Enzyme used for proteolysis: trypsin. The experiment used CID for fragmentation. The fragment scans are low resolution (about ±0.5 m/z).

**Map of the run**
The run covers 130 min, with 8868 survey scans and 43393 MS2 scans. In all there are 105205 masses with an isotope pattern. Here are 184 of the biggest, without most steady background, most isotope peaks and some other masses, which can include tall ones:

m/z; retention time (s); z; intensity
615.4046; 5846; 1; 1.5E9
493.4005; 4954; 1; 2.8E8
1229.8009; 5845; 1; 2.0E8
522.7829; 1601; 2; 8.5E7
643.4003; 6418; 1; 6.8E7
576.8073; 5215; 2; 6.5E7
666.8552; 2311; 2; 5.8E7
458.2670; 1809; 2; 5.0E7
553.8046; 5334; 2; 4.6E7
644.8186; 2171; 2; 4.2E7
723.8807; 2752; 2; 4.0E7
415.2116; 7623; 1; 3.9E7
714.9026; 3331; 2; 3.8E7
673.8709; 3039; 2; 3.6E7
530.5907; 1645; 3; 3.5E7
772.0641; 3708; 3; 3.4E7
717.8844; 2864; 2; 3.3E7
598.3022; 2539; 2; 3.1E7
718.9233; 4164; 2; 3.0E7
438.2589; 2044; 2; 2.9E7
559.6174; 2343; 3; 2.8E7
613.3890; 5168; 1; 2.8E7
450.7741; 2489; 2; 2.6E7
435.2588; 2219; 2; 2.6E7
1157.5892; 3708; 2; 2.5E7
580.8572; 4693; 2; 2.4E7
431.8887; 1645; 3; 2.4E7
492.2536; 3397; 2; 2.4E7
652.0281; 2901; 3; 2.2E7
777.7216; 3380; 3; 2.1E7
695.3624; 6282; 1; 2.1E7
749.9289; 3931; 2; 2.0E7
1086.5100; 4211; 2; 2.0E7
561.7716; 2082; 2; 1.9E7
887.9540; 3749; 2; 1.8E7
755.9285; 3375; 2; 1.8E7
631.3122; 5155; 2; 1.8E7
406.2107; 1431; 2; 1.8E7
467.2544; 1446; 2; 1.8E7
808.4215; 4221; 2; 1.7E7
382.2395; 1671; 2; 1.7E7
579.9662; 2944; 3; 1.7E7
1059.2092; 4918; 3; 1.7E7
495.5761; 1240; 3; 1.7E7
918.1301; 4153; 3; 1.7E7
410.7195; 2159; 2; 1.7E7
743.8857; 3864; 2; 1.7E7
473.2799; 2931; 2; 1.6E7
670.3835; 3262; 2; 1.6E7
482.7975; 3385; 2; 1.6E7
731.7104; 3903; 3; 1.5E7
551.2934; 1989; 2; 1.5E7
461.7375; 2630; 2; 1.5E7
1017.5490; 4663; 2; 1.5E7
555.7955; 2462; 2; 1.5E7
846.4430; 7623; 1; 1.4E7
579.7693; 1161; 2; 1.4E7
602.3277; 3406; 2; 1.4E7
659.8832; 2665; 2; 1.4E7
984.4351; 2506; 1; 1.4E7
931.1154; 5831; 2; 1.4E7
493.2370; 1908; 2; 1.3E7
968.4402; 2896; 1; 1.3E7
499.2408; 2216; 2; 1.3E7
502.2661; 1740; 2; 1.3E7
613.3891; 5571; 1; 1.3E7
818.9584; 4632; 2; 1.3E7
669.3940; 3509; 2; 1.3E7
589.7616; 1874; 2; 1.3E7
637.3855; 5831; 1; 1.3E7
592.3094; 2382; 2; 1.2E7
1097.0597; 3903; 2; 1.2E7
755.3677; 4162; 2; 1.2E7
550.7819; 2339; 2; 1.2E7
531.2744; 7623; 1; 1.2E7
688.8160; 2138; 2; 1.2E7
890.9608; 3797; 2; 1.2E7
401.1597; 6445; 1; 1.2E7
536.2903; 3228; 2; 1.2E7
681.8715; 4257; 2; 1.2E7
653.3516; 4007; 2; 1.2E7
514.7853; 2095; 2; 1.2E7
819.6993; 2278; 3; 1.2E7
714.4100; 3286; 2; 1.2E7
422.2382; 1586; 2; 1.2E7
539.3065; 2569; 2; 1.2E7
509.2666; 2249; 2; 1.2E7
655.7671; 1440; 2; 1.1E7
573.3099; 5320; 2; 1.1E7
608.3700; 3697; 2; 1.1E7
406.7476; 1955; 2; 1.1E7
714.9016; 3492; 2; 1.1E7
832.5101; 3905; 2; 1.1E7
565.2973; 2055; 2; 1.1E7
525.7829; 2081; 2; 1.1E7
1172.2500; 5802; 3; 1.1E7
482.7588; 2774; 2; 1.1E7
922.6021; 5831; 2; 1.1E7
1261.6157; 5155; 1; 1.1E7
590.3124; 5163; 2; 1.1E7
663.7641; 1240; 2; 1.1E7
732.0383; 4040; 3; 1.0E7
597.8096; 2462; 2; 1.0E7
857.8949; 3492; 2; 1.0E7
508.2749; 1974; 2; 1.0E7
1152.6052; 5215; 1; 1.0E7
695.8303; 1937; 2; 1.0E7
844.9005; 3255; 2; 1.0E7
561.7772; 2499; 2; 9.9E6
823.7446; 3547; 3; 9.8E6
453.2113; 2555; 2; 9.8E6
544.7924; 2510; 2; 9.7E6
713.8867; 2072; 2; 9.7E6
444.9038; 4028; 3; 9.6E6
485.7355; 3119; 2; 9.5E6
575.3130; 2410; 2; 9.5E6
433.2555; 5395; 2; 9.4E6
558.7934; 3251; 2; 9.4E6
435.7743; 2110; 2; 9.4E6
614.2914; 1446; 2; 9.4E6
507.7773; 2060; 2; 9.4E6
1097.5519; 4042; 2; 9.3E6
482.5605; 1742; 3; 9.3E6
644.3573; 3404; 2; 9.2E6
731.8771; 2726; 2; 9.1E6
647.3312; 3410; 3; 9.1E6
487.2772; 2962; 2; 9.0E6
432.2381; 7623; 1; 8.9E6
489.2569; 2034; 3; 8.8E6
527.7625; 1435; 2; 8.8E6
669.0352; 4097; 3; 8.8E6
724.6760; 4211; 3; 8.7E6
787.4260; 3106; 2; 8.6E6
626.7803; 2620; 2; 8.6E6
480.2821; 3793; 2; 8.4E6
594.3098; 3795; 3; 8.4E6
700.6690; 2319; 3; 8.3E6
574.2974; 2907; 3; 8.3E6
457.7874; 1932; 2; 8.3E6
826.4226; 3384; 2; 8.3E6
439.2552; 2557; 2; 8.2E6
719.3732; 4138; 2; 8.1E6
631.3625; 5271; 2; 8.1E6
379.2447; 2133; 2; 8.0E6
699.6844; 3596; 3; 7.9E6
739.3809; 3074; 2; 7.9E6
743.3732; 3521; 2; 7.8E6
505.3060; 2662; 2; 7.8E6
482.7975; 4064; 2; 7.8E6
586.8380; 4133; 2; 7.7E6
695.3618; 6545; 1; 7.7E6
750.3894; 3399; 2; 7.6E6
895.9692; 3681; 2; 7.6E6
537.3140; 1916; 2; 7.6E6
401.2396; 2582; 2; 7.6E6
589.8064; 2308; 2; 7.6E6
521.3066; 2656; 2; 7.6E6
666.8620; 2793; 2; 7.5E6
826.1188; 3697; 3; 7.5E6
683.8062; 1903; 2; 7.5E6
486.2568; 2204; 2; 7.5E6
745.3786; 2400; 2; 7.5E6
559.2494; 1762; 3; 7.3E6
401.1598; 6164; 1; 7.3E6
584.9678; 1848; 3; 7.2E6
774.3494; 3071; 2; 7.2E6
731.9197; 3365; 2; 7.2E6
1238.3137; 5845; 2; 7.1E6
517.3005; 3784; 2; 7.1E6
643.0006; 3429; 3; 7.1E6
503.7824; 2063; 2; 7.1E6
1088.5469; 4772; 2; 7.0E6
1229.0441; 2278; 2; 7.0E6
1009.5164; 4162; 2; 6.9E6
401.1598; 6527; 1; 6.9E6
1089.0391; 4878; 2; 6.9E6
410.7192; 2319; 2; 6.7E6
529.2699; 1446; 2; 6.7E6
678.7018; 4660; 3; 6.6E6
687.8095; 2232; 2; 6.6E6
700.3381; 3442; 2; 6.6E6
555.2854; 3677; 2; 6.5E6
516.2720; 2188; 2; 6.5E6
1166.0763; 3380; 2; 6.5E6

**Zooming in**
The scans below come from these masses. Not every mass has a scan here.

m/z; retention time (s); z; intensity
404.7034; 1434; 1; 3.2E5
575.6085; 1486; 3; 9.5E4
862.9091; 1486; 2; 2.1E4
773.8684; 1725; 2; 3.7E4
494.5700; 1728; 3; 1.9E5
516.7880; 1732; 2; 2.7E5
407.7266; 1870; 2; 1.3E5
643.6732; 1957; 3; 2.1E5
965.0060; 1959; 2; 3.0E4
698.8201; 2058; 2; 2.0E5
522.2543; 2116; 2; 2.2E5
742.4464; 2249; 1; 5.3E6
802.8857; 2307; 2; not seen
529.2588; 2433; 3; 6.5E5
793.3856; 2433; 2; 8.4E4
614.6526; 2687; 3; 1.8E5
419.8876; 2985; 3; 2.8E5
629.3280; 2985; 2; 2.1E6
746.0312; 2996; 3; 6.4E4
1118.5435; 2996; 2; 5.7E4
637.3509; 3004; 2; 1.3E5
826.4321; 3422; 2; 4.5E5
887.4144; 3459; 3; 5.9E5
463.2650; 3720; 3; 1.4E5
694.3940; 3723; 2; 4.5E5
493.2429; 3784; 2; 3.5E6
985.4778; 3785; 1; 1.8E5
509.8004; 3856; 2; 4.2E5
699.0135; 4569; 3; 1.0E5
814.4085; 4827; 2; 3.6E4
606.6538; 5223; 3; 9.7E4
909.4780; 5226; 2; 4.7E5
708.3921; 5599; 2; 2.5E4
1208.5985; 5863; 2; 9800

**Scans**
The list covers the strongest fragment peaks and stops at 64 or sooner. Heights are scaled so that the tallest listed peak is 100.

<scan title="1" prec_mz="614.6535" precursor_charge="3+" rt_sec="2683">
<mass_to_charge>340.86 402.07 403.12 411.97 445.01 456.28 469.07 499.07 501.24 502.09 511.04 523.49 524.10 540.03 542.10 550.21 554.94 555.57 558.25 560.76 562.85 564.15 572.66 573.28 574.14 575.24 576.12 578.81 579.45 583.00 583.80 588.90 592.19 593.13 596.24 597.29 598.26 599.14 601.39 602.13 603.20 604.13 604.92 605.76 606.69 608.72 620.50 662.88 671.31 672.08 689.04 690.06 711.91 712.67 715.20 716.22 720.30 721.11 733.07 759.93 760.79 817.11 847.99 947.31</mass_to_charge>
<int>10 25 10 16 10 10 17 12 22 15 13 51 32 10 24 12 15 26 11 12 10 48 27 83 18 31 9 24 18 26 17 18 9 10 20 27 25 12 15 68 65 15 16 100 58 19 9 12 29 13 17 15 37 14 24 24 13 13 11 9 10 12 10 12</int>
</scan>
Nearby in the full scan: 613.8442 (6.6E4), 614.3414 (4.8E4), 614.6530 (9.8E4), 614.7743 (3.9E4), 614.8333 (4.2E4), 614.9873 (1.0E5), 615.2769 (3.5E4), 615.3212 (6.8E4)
Explained peaks: none
Proposed sequence: not identified

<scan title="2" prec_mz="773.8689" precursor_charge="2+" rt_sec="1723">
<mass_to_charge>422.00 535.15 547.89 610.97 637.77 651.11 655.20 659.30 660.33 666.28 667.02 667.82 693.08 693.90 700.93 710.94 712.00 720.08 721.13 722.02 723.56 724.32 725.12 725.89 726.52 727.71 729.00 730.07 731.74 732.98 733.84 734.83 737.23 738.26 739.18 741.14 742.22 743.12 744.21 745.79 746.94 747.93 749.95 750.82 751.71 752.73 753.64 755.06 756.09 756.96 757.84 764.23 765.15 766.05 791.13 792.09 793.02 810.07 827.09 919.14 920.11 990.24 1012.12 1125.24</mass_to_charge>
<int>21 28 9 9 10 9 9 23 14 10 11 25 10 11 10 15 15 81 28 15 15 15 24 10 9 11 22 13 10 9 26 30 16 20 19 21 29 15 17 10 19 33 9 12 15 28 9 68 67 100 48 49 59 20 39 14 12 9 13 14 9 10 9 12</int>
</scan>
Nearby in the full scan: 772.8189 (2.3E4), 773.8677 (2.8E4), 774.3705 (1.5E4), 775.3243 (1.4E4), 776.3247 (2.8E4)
Explained peaks: [(422.00, "y3"), (535.15, "y4"), (720.08, "y6"), (791.13, "y7"), (919.14, "y8"), (990.24, "y9"), (667.82, "y12++"), (724.32, "y13++"), (827.09, "b8"), (610.97, "b6-NH3"), (721.13, "y6 isotope"), (792.09, "y7 isotope"), (920.11, "y8 isotope")]
Proposed sequence: VIDNDAQAGQLC(cam)SR [very high, 99%]

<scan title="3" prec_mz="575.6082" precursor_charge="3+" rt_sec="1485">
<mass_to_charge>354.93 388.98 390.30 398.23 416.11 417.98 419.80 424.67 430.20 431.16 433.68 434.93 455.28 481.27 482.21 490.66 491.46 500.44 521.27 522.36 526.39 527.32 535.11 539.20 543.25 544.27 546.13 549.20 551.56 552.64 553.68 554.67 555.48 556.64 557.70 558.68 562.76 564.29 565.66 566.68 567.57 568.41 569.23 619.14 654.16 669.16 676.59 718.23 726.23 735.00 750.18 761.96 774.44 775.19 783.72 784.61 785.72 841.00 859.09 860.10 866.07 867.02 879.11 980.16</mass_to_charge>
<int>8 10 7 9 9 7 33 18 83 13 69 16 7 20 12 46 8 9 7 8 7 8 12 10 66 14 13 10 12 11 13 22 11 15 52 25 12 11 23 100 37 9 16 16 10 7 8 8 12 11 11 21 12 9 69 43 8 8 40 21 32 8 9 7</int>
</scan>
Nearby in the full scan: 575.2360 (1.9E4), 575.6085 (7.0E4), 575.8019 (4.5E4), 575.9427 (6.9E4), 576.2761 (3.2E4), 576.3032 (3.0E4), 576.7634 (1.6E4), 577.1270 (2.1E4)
Explained peaks: [(417.98, "y4"), (546.13, "y5"), (761.96, "y7"), (859.09, "y8"), (430.20, "y8++"), (619.14, "y12++"), (669.16, "y13++"), (726.23, "y14++"), (783.72, "y15++"), (388.98, "b4"), (398.23, "b8++"), (866.07, "b9"), (433.68, "b9++"), (654.16, "b13++"), (860.10, "y8 isotope"), (867.02, "b9 isotope")]
Proposed sequence: SADDVAHVAPSEQPSSK [very high, 99%]

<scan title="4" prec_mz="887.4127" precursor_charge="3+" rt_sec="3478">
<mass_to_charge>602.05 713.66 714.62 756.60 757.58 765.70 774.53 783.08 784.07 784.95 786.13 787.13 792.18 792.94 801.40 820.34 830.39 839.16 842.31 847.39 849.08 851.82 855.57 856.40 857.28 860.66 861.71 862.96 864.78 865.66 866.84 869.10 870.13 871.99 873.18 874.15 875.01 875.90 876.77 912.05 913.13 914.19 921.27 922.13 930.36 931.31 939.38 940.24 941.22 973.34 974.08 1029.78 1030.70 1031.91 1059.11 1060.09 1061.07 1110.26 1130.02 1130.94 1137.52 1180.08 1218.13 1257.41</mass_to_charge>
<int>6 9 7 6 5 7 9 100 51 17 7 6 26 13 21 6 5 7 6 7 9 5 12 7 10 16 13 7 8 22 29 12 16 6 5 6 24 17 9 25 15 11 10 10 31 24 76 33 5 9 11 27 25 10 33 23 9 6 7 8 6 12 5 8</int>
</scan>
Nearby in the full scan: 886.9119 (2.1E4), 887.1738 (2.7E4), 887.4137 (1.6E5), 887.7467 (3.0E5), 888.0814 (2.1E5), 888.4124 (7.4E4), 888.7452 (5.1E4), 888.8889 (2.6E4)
Explained peaks: [(783.08, "y7"), (912.05, "y8"), (1059.11, "y9"), (866.84, "y16++"), (765.70, "b14++"), (801.40, "b15++"), (875.01, "b16++"), (939.38, "b17++"), (1257.41, "b23++"), (1110.26, "b10-H2O"), (792.18, "b15-H2O++"), (930.36, "b17-H2O++"), (784.07, "y7 isotope"), (913.13, "y8 isotope"), (1060.09, "y9 isotope")]
Proposed sequence: AYHEQLSVAEITTSAFEPSSM(ox)M(ox)AK [high, 90%]

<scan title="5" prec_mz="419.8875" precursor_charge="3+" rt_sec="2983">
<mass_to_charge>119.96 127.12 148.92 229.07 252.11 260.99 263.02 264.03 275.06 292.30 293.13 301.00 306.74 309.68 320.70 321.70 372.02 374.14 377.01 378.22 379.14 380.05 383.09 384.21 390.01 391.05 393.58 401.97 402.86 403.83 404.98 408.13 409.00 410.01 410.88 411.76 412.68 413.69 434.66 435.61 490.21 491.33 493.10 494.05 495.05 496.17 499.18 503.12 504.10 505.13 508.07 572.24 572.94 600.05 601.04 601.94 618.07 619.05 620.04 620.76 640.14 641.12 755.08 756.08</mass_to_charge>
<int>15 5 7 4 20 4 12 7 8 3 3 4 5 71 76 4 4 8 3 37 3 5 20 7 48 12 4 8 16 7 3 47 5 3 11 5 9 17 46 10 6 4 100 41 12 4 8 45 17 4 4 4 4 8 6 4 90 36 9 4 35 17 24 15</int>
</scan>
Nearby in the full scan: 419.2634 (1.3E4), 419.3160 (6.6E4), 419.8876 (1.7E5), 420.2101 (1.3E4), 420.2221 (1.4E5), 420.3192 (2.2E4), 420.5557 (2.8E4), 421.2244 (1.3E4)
Explained peaks: [(260.99, "y2"), (390.01, "y3"), (503.12, "y4"), (252.11, "y4++"), (618.07, "y5"), (309.68, "y5++"), (383.09, "y6++"), (380.05, "b3"), (493.10, "b4"), (640.14, "b5"), (320.70, "b5++"), (755.08, "b6"), (378.22, "b6++"), (434.66, "b7++"), (499.18, "b8++"), (372.02, "y3-H2O"), (374.14, "y6-H2O++"), (413.69, "precursor-H2O+++"), (119.96, "imm F"), (391.05, "y3 isotope"), (494.05, "b4 isotope"), (619.05, "y5 isotope"), (641.12, "b5 isotope"), (756.08, "b6 isotope")]
Proposed sequence: HIELFDLENK [very high, 99%]

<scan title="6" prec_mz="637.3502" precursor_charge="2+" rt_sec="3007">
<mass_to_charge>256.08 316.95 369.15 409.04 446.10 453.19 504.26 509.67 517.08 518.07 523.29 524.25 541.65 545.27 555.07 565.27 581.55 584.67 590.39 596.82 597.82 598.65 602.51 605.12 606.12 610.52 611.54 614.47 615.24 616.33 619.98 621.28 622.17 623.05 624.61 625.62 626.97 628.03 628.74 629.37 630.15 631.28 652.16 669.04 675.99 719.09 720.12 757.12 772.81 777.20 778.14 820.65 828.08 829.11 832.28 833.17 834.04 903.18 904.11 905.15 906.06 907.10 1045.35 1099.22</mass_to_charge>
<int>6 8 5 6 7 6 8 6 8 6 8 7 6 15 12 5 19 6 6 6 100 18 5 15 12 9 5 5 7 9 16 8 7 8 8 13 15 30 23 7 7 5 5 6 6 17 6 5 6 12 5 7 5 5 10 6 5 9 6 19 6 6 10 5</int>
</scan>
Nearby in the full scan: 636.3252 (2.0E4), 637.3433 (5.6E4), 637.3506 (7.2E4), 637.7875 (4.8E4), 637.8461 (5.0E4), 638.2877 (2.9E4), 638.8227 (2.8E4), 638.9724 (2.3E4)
Explained peaks: [(316.95, "y3"), (446.10, "y4"), (517.08, "y5"), (777.20, "y7"), (905.15, "y8"), (453.19, "y8++"), (509.67, "y9++"), (545.27, "y10++"), (256.08, "b3"), (369.15, "b4"), (757.12, "b7"), (628.03, "precursor-H2O++"), (778.14, "y7 isotope"), (906.06, "y8 isotope")]
Proposed sequence: LAAIQM(ox)IAEAAR [very high, 99%]

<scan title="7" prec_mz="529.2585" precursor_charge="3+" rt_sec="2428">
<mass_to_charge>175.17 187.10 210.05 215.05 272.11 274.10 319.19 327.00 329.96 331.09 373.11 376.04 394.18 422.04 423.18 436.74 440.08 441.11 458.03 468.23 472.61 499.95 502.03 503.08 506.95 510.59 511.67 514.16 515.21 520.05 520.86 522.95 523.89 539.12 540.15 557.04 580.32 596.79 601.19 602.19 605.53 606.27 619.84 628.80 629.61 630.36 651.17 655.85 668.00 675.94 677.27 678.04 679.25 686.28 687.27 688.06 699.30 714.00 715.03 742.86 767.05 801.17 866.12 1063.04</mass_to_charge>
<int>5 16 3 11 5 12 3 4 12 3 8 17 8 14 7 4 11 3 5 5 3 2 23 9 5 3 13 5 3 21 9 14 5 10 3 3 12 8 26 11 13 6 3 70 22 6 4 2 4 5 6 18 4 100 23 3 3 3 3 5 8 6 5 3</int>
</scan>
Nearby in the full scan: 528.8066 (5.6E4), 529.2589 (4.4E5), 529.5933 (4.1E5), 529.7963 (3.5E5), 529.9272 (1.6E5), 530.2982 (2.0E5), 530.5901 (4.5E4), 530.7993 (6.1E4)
Explained peaks: [(175.17, "y1"), (319.19, "y3"), (376.04, "y4"), (651.17, "y6"), (511.67, "y9++"), (580.32, "y10++"), (628.80, "y11++"), (686.28, "y12++"), (742.86, "y13++"), (215.05, "b2"), (329.96, "b3"), (677.27, "b6"), (468.23, "b8++"), (605.53, "b10++"), (678.04, "b12++"), (596.79, "b10-H2O++"), (187.10, "a2")]
Proposed sequence: TLDPHIEEQFGSGR [very high, 99%]

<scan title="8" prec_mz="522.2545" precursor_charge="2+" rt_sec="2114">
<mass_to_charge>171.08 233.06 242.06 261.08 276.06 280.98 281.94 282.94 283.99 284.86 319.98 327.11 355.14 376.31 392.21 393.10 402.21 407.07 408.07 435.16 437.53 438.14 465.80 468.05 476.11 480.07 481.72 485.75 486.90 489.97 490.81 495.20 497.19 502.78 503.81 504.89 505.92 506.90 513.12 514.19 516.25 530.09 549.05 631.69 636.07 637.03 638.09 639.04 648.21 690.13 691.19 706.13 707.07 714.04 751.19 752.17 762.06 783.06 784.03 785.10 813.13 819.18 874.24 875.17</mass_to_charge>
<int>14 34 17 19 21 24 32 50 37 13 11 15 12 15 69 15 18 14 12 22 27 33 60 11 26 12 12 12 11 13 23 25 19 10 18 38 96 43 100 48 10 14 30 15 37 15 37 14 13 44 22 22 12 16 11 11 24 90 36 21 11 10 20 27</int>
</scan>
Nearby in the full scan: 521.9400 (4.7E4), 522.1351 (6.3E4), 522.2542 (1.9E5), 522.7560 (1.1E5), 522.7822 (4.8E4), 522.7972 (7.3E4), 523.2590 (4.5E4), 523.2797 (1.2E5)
Explained peaks: [(276.06, "y2"), (476.11, "y4"), (636.07, "y5"), (783.06, "y6"), (392.21, "y6++"), (465.80, "y7++"), (261.08, "b2"), (233.06, "a2"), (513.12, "precursor-H2O++"), (784.03, "y6 isotope")]
Proposed sequence: LFM(ox)C(cam)SITR [high, 95%]

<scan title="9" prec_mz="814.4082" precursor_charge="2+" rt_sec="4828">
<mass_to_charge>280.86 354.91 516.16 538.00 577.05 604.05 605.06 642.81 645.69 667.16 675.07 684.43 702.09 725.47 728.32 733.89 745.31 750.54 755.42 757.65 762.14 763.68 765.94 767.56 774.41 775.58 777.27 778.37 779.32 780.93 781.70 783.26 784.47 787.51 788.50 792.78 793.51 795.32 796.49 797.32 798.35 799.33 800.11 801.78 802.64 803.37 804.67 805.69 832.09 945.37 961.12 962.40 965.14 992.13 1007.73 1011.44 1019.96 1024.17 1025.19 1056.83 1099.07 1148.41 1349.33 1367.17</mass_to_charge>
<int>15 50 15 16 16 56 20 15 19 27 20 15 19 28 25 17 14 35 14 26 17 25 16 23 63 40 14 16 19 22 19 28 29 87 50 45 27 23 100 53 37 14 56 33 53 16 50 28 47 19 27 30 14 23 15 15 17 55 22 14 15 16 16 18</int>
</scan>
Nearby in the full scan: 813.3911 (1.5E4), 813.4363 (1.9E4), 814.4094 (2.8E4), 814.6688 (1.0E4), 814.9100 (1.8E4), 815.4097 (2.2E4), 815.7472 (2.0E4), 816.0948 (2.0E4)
Explained peaks: [(604.05, "y5"), (832.09, "y7"), (961.12, "y8"), (645.69, "y11++"), (702.09, "y12++"), (667.16, "b6"), (1024.17, "b9"), (1349.33, "b12-H2O"), (605.06, "y5 isotope"), (1025.19, "b9 isotope")]
Proposed sequence: (pyro)-QLITDLEEVDEVNK [low, 50%] / (pyro)-QLLTDLEEVDEVNK [low, 50%]
The sequence fits with Ile and with Leu.

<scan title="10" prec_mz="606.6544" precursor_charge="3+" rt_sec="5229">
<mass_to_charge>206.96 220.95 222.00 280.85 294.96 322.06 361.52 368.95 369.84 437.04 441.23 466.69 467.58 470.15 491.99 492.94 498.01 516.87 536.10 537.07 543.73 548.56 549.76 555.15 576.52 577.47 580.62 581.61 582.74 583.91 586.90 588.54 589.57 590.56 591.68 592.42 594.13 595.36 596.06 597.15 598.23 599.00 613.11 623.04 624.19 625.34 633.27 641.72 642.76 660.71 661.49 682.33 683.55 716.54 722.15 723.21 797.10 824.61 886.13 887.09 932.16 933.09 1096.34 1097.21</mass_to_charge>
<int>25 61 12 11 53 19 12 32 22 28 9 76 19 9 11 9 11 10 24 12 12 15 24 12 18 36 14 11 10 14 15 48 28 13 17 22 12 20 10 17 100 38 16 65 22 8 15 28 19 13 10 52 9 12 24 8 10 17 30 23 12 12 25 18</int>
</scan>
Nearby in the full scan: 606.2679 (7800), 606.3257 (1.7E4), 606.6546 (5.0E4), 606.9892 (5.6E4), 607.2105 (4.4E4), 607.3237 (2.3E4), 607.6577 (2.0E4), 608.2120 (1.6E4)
Explained peaks: [(322.06, "y2"), (437.04, "y3"), (536.10, "y4"), (623.04, "y5"), (722.15, "y6"), (361.52, "y6++"), (466.69, "y8++"), (491.99, "b9++"), (1096.34, "b10"), (548.56, "b10++"), (598.23, "b11++"), (641.72, "b12++"), (682.33, "b13-H2O++"), (624.19, "y5 isotope"), (723.21, "y6 isotope"), (1097.21, "b10 isotope")]
Proposed sequence: GILEVC(cam)DVPLVSVDFR [high, 90%]

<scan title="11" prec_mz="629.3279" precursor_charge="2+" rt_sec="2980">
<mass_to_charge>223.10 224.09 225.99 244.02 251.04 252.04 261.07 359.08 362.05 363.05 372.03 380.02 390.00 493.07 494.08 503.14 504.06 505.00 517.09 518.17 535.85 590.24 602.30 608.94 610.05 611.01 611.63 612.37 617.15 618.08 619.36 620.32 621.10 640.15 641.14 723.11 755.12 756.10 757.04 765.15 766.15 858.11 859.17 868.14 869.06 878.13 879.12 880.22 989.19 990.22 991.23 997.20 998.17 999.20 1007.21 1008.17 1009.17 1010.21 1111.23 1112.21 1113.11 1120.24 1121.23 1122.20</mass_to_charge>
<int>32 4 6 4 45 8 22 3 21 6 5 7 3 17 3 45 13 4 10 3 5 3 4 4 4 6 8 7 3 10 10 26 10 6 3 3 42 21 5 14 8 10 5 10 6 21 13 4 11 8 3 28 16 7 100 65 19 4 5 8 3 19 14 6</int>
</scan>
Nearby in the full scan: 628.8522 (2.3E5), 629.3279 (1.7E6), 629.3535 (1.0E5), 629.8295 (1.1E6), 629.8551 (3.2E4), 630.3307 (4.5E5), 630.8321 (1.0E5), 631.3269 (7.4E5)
The same neutral mass as scan 5, in a different charge state and at about the same time. The peaks in common include scan 5's b3, b4, b5, b6, y2, y3, y4 and y5.
Explained peaks: [(261.07, "y2"), (390.00, "y3"), (503.14, "y4"), (618.08, "y5"), (765.15, "y6"), (878.13, "y7"), (1007.21, "y8"), (1120.24, "y9"), (251.04, "b2"), (380.02, "b3"), (493.07, "b4"), (640.15, "b5"), (755.12, "b6"), (868.14, "b7"), (997.20, "b8"), (1111.23, "b9"), (244.02, "y2-NH3"), (372.03, "y3-H2O"), (989.19, "y8-H2O"), (362.05, "b3-H2O"), (223.10, "a2"), (620.32, "precursor-H2O++"), (363.05, "b3-H2O isotope"), (494.08, "b4 isotope"), (504.06, "y4 isotope"), (641.14, "b5 isotope"), (756.10, "b6 isotope"), (766.15, "y6 isotope"), (869.06, "b7 isotope"), (879.12, "y7 isotope"), (998.17, "b8 isotope"), (1008.17, "y8 isotope"), (1121.23, "y9 isotope")]
Proposed sequence: HIELFDLENK [very high, 99%]

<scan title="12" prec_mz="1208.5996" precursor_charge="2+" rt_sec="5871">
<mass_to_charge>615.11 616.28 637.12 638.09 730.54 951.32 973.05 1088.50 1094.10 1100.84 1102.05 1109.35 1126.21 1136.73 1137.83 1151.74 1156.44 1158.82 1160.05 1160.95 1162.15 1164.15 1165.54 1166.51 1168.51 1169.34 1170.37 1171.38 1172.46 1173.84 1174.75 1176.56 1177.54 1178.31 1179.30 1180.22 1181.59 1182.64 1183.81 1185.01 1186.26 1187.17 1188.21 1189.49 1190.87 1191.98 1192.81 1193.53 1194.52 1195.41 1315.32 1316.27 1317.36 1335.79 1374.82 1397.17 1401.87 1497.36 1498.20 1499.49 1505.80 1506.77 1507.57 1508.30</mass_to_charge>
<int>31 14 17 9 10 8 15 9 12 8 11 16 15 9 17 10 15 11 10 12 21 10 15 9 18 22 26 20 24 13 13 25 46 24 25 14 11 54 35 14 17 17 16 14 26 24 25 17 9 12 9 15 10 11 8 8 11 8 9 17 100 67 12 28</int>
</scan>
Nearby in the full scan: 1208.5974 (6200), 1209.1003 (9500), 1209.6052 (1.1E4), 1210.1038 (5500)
Explained peaks: none
Proposed sequence: no reliable match

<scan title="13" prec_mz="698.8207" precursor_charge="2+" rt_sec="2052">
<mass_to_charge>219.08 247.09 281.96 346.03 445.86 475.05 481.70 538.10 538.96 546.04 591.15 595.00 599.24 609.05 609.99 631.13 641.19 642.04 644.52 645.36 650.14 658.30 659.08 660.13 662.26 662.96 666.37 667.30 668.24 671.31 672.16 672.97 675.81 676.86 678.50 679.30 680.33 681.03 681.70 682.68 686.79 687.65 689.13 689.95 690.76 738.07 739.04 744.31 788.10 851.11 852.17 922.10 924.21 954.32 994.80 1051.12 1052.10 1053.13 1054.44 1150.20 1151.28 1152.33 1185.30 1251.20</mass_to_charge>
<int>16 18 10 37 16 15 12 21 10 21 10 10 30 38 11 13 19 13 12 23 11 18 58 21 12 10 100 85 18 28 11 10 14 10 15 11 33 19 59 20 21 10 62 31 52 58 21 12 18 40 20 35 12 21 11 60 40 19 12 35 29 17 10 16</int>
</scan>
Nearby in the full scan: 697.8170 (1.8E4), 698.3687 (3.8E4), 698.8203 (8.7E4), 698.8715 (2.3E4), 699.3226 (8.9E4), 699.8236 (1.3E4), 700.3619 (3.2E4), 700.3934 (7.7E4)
Explained peaks: [(538.10, "y4"), (609.05, "y5"), (738.07, "y6"), (851.11, "y7"), (922.10, "y8"), (1051.12, "y9"), (1150.20, "y10"), (247.09, "b2"), (346.03, "b3"), (475.05, "b4"), (546.04, "b5"), (659.08, "b6"), (788.10, "b7"), (641.19, "b6-H2O"), (219.08, "a2"), (538.96, "y4 isotope"), (609.99, "y5 isotope"), (660.13, "b6 isotope"), (739.04, "y6 isotope"), (852.17, "y7 isotope"), (1052.10, "y9 isotope"), (1151.28, "y10 isotope")]
Proposed sequence: M(ox)VVEALEAM(ox)DEK [very high, 99%]

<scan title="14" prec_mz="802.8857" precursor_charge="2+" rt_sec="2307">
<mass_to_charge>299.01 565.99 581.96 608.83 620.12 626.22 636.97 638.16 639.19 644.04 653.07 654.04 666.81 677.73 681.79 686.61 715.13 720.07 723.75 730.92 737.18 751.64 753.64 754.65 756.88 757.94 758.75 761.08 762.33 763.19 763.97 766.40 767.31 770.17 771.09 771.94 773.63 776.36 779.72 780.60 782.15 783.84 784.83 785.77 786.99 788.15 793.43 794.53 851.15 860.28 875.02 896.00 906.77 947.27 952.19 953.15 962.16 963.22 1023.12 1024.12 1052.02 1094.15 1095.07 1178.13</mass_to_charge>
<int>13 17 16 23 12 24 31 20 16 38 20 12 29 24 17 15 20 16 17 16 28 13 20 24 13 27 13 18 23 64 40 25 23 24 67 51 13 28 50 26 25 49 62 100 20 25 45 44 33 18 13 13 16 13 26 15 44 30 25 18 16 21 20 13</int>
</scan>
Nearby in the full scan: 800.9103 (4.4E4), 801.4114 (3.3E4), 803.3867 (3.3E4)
Explained peaks: [(851.15, "y7"), (952.19, "y8"), (1023.12, "y9"), (1094.15, "y10"), (581.96, "b5"), (653.07, "b6"), (299.01, "a2"), (793.43, "precursor-H2O++"), (953.15, "y8 isotope"), (1024.12, "y9 isotope")]
Proposed sequence: YYIAAATDNM(ox)SLQK [high, 90%]

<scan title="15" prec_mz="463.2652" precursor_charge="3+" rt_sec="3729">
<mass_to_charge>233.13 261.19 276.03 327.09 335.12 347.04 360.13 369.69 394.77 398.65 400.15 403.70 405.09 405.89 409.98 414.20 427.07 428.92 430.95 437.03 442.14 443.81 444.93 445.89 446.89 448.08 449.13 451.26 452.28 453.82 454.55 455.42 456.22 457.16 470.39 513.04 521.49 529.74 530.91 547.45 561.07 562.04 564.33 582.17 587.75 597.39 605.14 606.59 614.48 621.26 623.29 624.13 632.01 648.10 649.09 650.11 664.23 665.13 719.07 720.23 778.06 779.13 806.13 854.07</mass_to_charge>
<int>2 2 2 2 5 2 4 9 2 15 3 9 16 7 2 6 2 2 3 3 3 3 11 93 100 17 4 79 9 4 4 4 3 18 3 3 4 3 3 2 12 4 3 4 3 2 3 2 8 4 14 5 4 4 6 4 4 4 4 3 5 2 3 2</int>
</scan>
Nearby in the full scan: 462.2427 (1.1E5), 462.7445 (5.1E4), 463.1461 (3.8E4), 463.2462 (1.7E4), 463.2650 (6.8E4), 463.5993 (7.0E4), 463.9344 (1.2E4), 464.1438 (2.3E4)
Explained peaks: [(276.03, "y2"), (347.04, "y3"), (561.07, "y5"), (403.70, "y8++"), (623.29, "y13++"), (327.09, "b4"), (582.17, "b7"), (369.69, "b9-H2O++"), (405.09, "b10-H2O++"), (451.26, "y9-H2O++ or b6-H2O"), (457.16, "precursor-H2O+++"), (562.04, "y5 isotope")]
Proposed sequence: AAALAALSSALTAEK [very high, 99%]

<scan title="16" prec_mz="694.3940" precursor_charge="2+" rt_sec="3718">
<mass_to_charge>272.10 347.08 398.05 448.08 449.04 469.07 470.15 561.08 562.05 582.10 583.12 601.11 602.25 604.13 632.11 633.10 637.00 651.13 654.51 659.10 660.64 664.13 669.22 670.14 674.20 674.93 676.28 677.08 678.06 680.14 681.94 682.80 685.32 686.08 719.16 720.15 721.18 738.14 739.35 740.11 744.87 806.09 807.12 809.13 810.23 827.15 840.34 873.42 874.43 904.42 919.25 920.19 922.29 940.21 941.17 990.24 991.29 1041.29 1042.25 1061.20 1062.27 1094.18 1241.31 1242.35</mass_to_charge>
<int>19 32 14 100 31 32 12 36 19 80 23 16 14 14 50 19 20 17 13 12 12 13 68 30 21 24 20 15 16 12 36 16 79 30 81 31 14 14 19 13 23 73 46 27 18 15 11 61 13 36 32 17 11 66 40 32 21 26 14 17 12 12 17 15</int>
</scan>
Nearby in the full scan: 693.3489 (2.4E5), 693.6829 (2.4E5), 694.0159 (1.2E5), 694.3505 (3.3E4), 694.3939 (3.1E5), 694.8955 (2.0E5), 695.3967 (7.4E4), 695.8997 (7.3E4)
Same neutral mass as scan 15, in a different charge state and at about the same time. Shared peaks include scan 15's b7, y3 and y5.
Explained peaks: [(347.08, "y3"), (448.08, "y4"), (561.08, "y5"), (632.11, "y6"), (719.16, "y7"), (806.09, "y8"), (919.25, "y9"), (990.24, "y10"), (1061.20, "y11"), (398.05, "b5"), (469.07, "b6"), (582.10, "b7"), (669.22, "b8"), (827.15, "b10"), (940.21, "b11"), (1041.29, "b12"), (1241.31, "b14"), (651.13, "b8-H2O"), (738.14, "b9-H2O"), (809.13, "b10-H2O"), (922.29, "b11-H2O"), (685.32, "precursor-H2O++"), (449.04, "y4 isotope"), (470.15, "b6 isotope"), (583.12, "b7 isotope"), (633.10, "y6 isotope"), (670.14, "b8 isotope"), (720.15, "y7 isotope"), (807.12, "y8 isotope"), (810.23, "b10-H2O isotope"), (920.19, "y9 isotope"), (941.17, "b11 isotope"), (991.29, "y10 isotope"), (1042.25, "b12 isotope"), (1062.27, "y11 isotope"), (1242.35, "b14 isotope")]
Proposed sequence: AAALAALSSALTAEK [very high, 99%]

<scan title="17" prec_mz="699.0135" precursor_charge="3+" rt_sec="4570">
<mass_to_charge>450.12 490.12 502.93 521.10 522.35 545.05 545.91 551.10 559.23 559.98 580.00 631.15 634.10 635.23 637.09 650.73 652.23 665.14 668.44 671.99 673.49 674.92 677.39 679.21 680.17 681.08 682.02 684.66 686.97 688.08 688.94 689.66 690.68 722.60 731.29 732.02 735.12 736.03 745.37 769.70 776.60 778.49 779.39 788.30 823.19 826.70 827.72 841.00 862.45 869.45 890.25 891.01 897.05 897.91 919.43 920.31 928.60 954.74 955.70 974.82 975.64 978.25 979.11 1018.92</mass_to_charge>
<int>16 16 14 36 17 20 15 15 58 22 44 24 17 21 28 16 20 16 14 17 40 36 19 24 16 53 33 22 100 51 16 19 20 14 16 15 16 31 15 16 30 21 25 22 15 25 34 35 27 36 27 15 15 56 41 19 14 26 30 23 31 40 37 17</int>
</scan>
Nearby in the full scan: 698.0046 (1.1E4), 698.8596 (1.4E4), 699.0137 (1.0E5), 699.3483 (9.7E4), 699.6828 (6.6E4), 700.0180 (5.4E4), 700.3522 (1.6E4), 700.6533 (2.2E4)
Explained peaks: [(450.12, "y4"), (521.10, "y5"), (490.12, "y9++"), (689.66, "y12++"), (862.45, "y15++"), (919.43, "y16++"), (559.23, "b10++"), (681.08, "b12++"), (731.29, "b13++"), (897.05, "b16++")]
Proposed sequence: DAANAFQHYVNETLAFGVK [very high, 99%]

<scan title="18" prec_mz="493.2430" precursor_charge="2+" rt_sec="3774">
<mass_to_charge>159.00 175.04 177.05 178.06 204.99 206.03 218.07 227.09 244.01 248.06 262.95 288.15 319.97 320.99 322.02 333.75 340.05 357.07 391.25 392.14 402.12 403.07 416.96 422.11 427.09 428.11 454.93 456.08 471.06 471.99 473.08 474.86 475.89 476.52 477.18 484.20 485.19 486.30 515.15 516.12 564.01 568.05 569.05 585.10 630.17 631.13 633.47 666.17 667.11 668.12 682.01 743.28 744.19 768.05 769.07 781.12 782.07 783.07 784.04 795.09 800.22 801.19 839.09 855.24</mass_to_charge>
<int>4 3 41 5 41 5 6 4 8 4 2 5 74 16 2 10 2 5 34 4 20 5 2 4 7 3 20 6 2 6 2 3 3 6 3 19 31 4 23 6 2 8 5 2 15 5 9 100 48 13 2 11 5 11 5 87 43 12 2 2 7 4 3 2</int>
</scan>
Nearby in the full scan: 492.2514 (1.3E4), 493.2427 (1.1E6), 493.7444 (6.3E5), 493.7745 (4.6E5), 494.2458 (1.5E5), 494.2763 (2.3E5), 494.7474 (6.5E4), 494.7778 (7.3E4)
Explained peaks: [(218.07, "y2"), (422.11, "y4"), (666.17, "y6"), (333.75, "y6++"), (781.12, "y7"), (391.25, "y7++"), (204.99, "b2"), (319.97, "b3"), (416.96, "b4"), (564.01, "b5"), (768.05, "b7"), (839.09, "b8"), (177.05, "a2"), (484.20, "precursor-H2O++"), (485.19, "precursor-NH3++"), (667.11, "y6 isotope"), (769.07, "b7 isotope"), (782.07, "y7 isotope")]
Proposed sequence: GFDPFGFAK [very high, 98%]

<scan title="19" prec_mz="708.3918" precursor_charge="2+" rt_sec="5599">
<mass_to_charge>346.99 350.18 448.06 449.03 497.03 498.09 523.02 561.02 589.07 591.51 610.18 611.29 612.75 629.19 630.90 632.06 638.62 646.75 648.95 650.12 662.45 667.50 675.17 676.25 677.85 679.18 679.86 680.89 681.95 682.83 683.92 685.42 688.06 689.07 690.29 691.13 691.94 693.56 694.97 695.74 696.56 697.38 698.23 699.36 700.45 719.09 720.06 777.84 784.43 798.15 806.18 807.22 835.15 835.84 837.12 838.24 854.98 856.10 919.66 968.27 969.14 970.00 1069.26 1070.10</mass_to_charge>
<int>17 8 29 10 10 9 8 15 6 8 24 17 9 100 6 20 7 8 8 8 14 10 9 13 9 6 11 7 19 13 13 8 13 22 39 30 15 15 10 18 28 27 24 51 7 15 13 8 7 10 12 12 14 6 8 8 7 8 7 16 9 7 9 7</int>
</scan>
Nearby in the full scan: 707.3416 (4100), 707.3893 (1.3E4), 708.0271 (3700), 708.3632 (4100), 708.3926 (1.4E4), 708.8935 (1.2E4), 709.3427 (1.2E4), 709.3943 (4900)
Against scan 15, this peptide measures about 28.00 Da heavier. Shared peaks include scan 15's y3 and y5. Moved by the same mass: scan 15's b7 to 610.18.
Explained peaks: [(346.99, "y3"), (448.06, "y4"), (561.02, "y5"), (632.06, "y6"), (719.09, "y7"), (806.18, "y8"), (497.03, "b6"), (610.18, "b7"), (784.43, "b9"), (968.27, "b11"), (1069.26, "b12"), (679.18, "b8-H2O"), (699.36, "precursor-H2O++"), (449.03, "y4 isotope"), (969.14, "b11 isotope"), (1070.10, "b12 isotope")]
Proposed sequence: (fo)-AAALAALSSALTAEK [high, 85%] / something else [very low, 15%]

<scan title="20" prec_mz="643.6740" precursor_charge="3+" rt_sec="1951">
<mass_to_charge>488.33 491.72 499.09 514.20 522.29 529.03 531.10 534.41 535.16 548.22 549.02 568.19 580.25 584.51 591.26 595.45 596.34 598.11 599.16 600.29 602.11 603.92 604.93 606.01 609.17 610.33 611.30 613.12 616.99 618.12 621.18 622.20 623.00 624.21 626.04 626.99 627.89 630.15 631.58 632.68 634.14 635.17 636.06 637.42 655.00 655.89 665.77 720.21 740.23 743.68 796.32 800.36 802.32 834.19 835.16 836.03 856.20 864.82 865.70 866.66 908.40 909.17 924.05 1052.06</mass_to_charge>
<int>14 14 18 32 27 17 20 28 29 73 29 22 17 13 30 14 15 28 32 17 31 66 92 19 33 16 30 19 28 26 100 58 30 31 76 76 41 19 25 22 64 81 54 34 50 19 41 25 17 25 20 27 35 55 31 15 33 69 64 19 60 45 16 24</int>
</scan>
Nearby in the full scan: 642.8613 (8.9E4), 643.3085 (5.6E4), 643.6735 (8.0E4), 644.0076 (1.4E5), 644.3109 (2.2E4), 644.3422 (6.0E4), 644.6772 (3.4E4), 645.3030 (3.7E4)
Explained peaks: [(621.18, "y6"), (720.21, "y7"), (834.19, "y8"), (665.77, "y13++"), (743.68, "y14++"), (800.36, "y15++"), (864.82, "y16++"), (908.40, "y17++"), (599.16, "b5"), (548.22, "b10++"), (655.00, "b12++"), (596.34, "b11-H2O++"), (835.16, "y8 isotope")]
Proposed sequence: ISEIRPGQDVNVTTNTGK [very high, 99%]

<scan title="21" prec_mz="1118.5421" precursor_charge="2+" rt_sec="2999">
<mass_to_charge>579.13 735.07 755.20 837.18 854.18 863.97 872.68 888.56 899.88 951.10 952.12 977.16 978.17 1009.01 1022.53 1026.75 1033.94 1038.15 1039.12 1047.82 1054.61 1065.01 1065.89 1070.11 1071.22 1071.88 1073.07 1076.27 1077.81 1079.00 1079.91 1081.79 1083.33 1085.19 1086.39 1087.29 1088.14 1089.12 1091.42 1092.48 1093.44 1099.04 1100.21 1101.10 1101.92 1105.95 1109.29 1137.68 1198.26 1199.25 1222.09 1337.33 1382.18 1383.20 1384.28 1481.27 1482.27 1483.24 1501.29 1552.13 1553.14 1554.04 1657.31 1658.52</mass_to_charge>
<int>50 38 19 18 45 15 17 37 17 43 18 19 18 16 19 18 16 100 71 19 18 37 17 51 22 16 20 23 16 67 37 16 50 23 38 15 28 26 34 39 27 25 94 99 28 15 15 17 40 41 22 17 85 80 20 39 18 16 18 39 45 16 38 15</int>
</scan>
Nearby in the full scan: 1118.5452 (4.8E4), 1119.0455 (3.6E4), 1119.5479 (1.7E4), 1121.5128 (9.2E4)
Explained peaks: [(579.13, "y5"), (735.07, "y7"), (863.97, "y8"), (951.10, "y9"), (1038.15, "y10"), (1222.09, "y12"), (1382.18, "y13"), (1481.27, "y14"), (755.20, "b8"), (854.18, "b9"), (1198.26, "b12"), (1501.29, "b15"), (837.18, "b9-NH3"), (952.12, "y9 isotope"), (1039.12, "y10 isotope"), (1383.20, "y13 isotope"), (1482.27, "y14 isotope")]
Proposed sequence: IAQASNVAVC(cam)LASSEGVSEESK [very high, 99%]

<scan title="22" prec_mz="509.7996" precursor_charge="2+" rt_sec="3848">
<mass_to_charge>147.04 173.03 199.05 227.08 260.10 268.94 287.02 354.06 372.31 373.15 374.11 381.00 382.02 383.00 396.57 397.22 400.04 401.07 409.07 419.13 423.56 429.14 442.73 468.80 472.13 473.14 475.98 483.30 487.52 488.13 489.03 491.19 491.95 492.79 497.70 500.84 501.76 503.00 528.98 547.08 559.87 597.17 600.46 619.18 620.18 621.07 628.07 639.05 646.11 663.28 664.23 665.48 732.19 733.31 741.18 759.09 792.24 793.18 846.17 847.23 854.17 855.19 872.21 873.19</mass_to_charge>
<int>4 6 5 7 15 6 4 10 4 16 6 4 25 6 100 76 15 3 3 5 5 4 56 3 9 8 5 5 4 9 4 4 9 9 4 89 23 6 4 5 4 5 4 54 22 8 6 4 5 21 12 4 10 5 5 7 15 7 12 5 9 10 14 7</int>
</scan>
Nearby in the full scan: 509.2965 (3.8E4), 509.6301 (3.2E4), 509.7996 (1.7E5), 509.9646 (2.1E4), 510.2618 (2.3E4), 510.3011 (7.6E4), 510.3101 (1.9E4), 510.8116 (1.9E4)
Explained peaks: [(147.04, "y1"), (260.10, "y2"), (373.15, "y3"), (472.13, "y4"), (619.18, "y5"), (732.19, "y6"), (846.17, "y8"), (173.03, "b2"), (287.02, "b4"), (400.04, "b5"), (547.08, "b6"), (646.11, "b7"), (759.09, "b8"), (872.21, "b9"), (268.94, "b4-H2O"), (382.02, "b5-H2O"), (528.98, "b6-H2O"), (628.07, "b7-H2O"), (741.18, "b8-H2O"), (854.17, "b9-H2O"), (500.84, "precursor-H2O++"), (374.11, "y3 isotope"), (383.00, "b5-H2O isotope"), (401.07, "b5 isotope"), (620.18, "y5 isotope"), (733.31, "y6 isotope"), (847.23, "y8 isotope"), (873.19, "b9 isotope")]
Proposed sequence: GDGGLFVLIK [very high, 99%]

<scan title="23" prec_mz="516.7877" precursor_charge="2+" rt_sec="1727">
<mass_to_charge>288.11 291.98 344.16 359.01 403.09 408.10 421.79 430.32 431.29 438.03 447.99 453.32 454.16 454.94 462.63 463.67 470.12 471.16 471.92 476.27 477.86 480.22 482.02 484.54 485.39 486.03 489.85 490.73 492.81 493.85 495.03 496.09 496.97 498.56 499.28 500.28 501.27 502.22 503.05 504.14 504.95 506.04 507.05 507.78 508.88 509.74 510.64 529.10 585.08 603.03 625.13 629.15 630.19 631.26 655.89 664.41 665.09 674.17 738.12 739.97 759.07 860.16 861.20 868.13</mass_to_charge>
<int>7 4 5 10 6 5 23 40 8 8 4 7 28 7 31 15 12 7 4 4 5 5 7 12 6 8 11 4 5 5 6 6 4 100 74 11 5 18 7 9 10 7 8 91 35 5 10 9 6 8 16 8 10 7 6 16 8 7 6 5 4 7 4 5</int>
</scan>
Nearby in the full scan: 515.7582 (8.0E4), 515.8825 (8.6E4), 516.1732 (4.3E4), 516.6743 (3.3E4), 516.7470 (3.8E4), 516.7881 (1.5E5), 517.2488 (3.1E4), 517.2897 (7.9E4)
Explained peaks: [(288.11, "y2"), (359.01, "y3"), (529.10, "y5"), (630.19, "y6"), (403.09, "b4"), (504.14, "b5"), (603.03, "b6"), (674.17, "b7"), (486.03, "b5-H2O"), (585.08, "b6-H2O"), (430.32, "y4 or y8++"), (507.78, "precursor-H2O++")]
Proposed sequence: ATTETVAALR [very high, 99%]

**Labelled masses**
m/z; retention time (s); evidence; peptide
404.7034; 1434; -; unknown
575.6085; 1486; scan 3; SADDVAHVAPSEQPSSK
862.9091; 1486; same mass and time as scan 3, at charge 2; SADDVAHVAPSEQPSSK
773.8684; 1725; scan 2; VIDNDAQAGQLC(cam)SR
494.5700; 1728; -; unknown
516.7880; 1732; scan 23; ATTETVAALR
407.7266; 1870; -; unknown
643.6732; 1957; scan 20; ISEIRPGQDVNVTTNTGK
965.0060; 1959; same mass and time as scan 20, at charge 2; ISEIRPGQDVNVTTNTGK
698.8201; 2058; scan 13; M(ox)VVEALEAM(ox)DEK
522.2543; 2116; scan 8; LFM(ox)C(cam)SITR
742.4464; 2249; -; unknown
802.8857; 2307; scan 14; YYIAAATDNM(ox)SLQK
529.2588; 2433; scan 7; TLDPHIEEQFGSGR
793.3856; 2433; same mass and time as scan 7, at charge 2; TLDPHIEEQFGSGR
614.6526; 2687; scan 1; unknown
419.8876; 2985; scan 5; HIELFDLENK
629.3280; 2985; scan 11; HIELFDLENK
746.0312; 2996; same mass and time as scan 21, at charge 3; IAQASNVAVC(cam)LASSEGVSEESK
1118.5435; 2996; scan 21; IAQASNVAVC(cam)LASSEGVSEESK
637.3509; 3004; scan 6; LAAIQM(ox)IAEAAR
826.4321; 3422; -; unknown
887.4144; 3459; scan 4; AYHEQLSVAEITTSAFEPSSM(ox)M(ox)AK
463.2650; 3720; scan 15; AAALAALSSALTAEK
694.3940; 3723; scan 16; AAALAALSSALTAEK
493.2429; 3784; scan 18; GFDPFGFAK
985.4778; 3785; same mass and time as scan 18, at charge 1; GFDPFGFAK
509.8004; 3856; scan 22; GDGGLFVLIK
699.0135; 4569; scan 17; DAANAFQHYVNETLAFGVK
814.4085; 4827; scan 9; (pyro)-QLITDLEEVDEVNK (I or L uncertain)
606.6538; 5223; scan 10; GILEVC(cam)DVPLVSVDFR
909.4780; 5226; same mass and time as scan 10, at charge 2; GILEVC(cam)DVPLVSVDFR
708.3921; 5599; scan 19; (fo)-AAALAALSSALTAEK
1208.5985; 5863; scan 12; unknown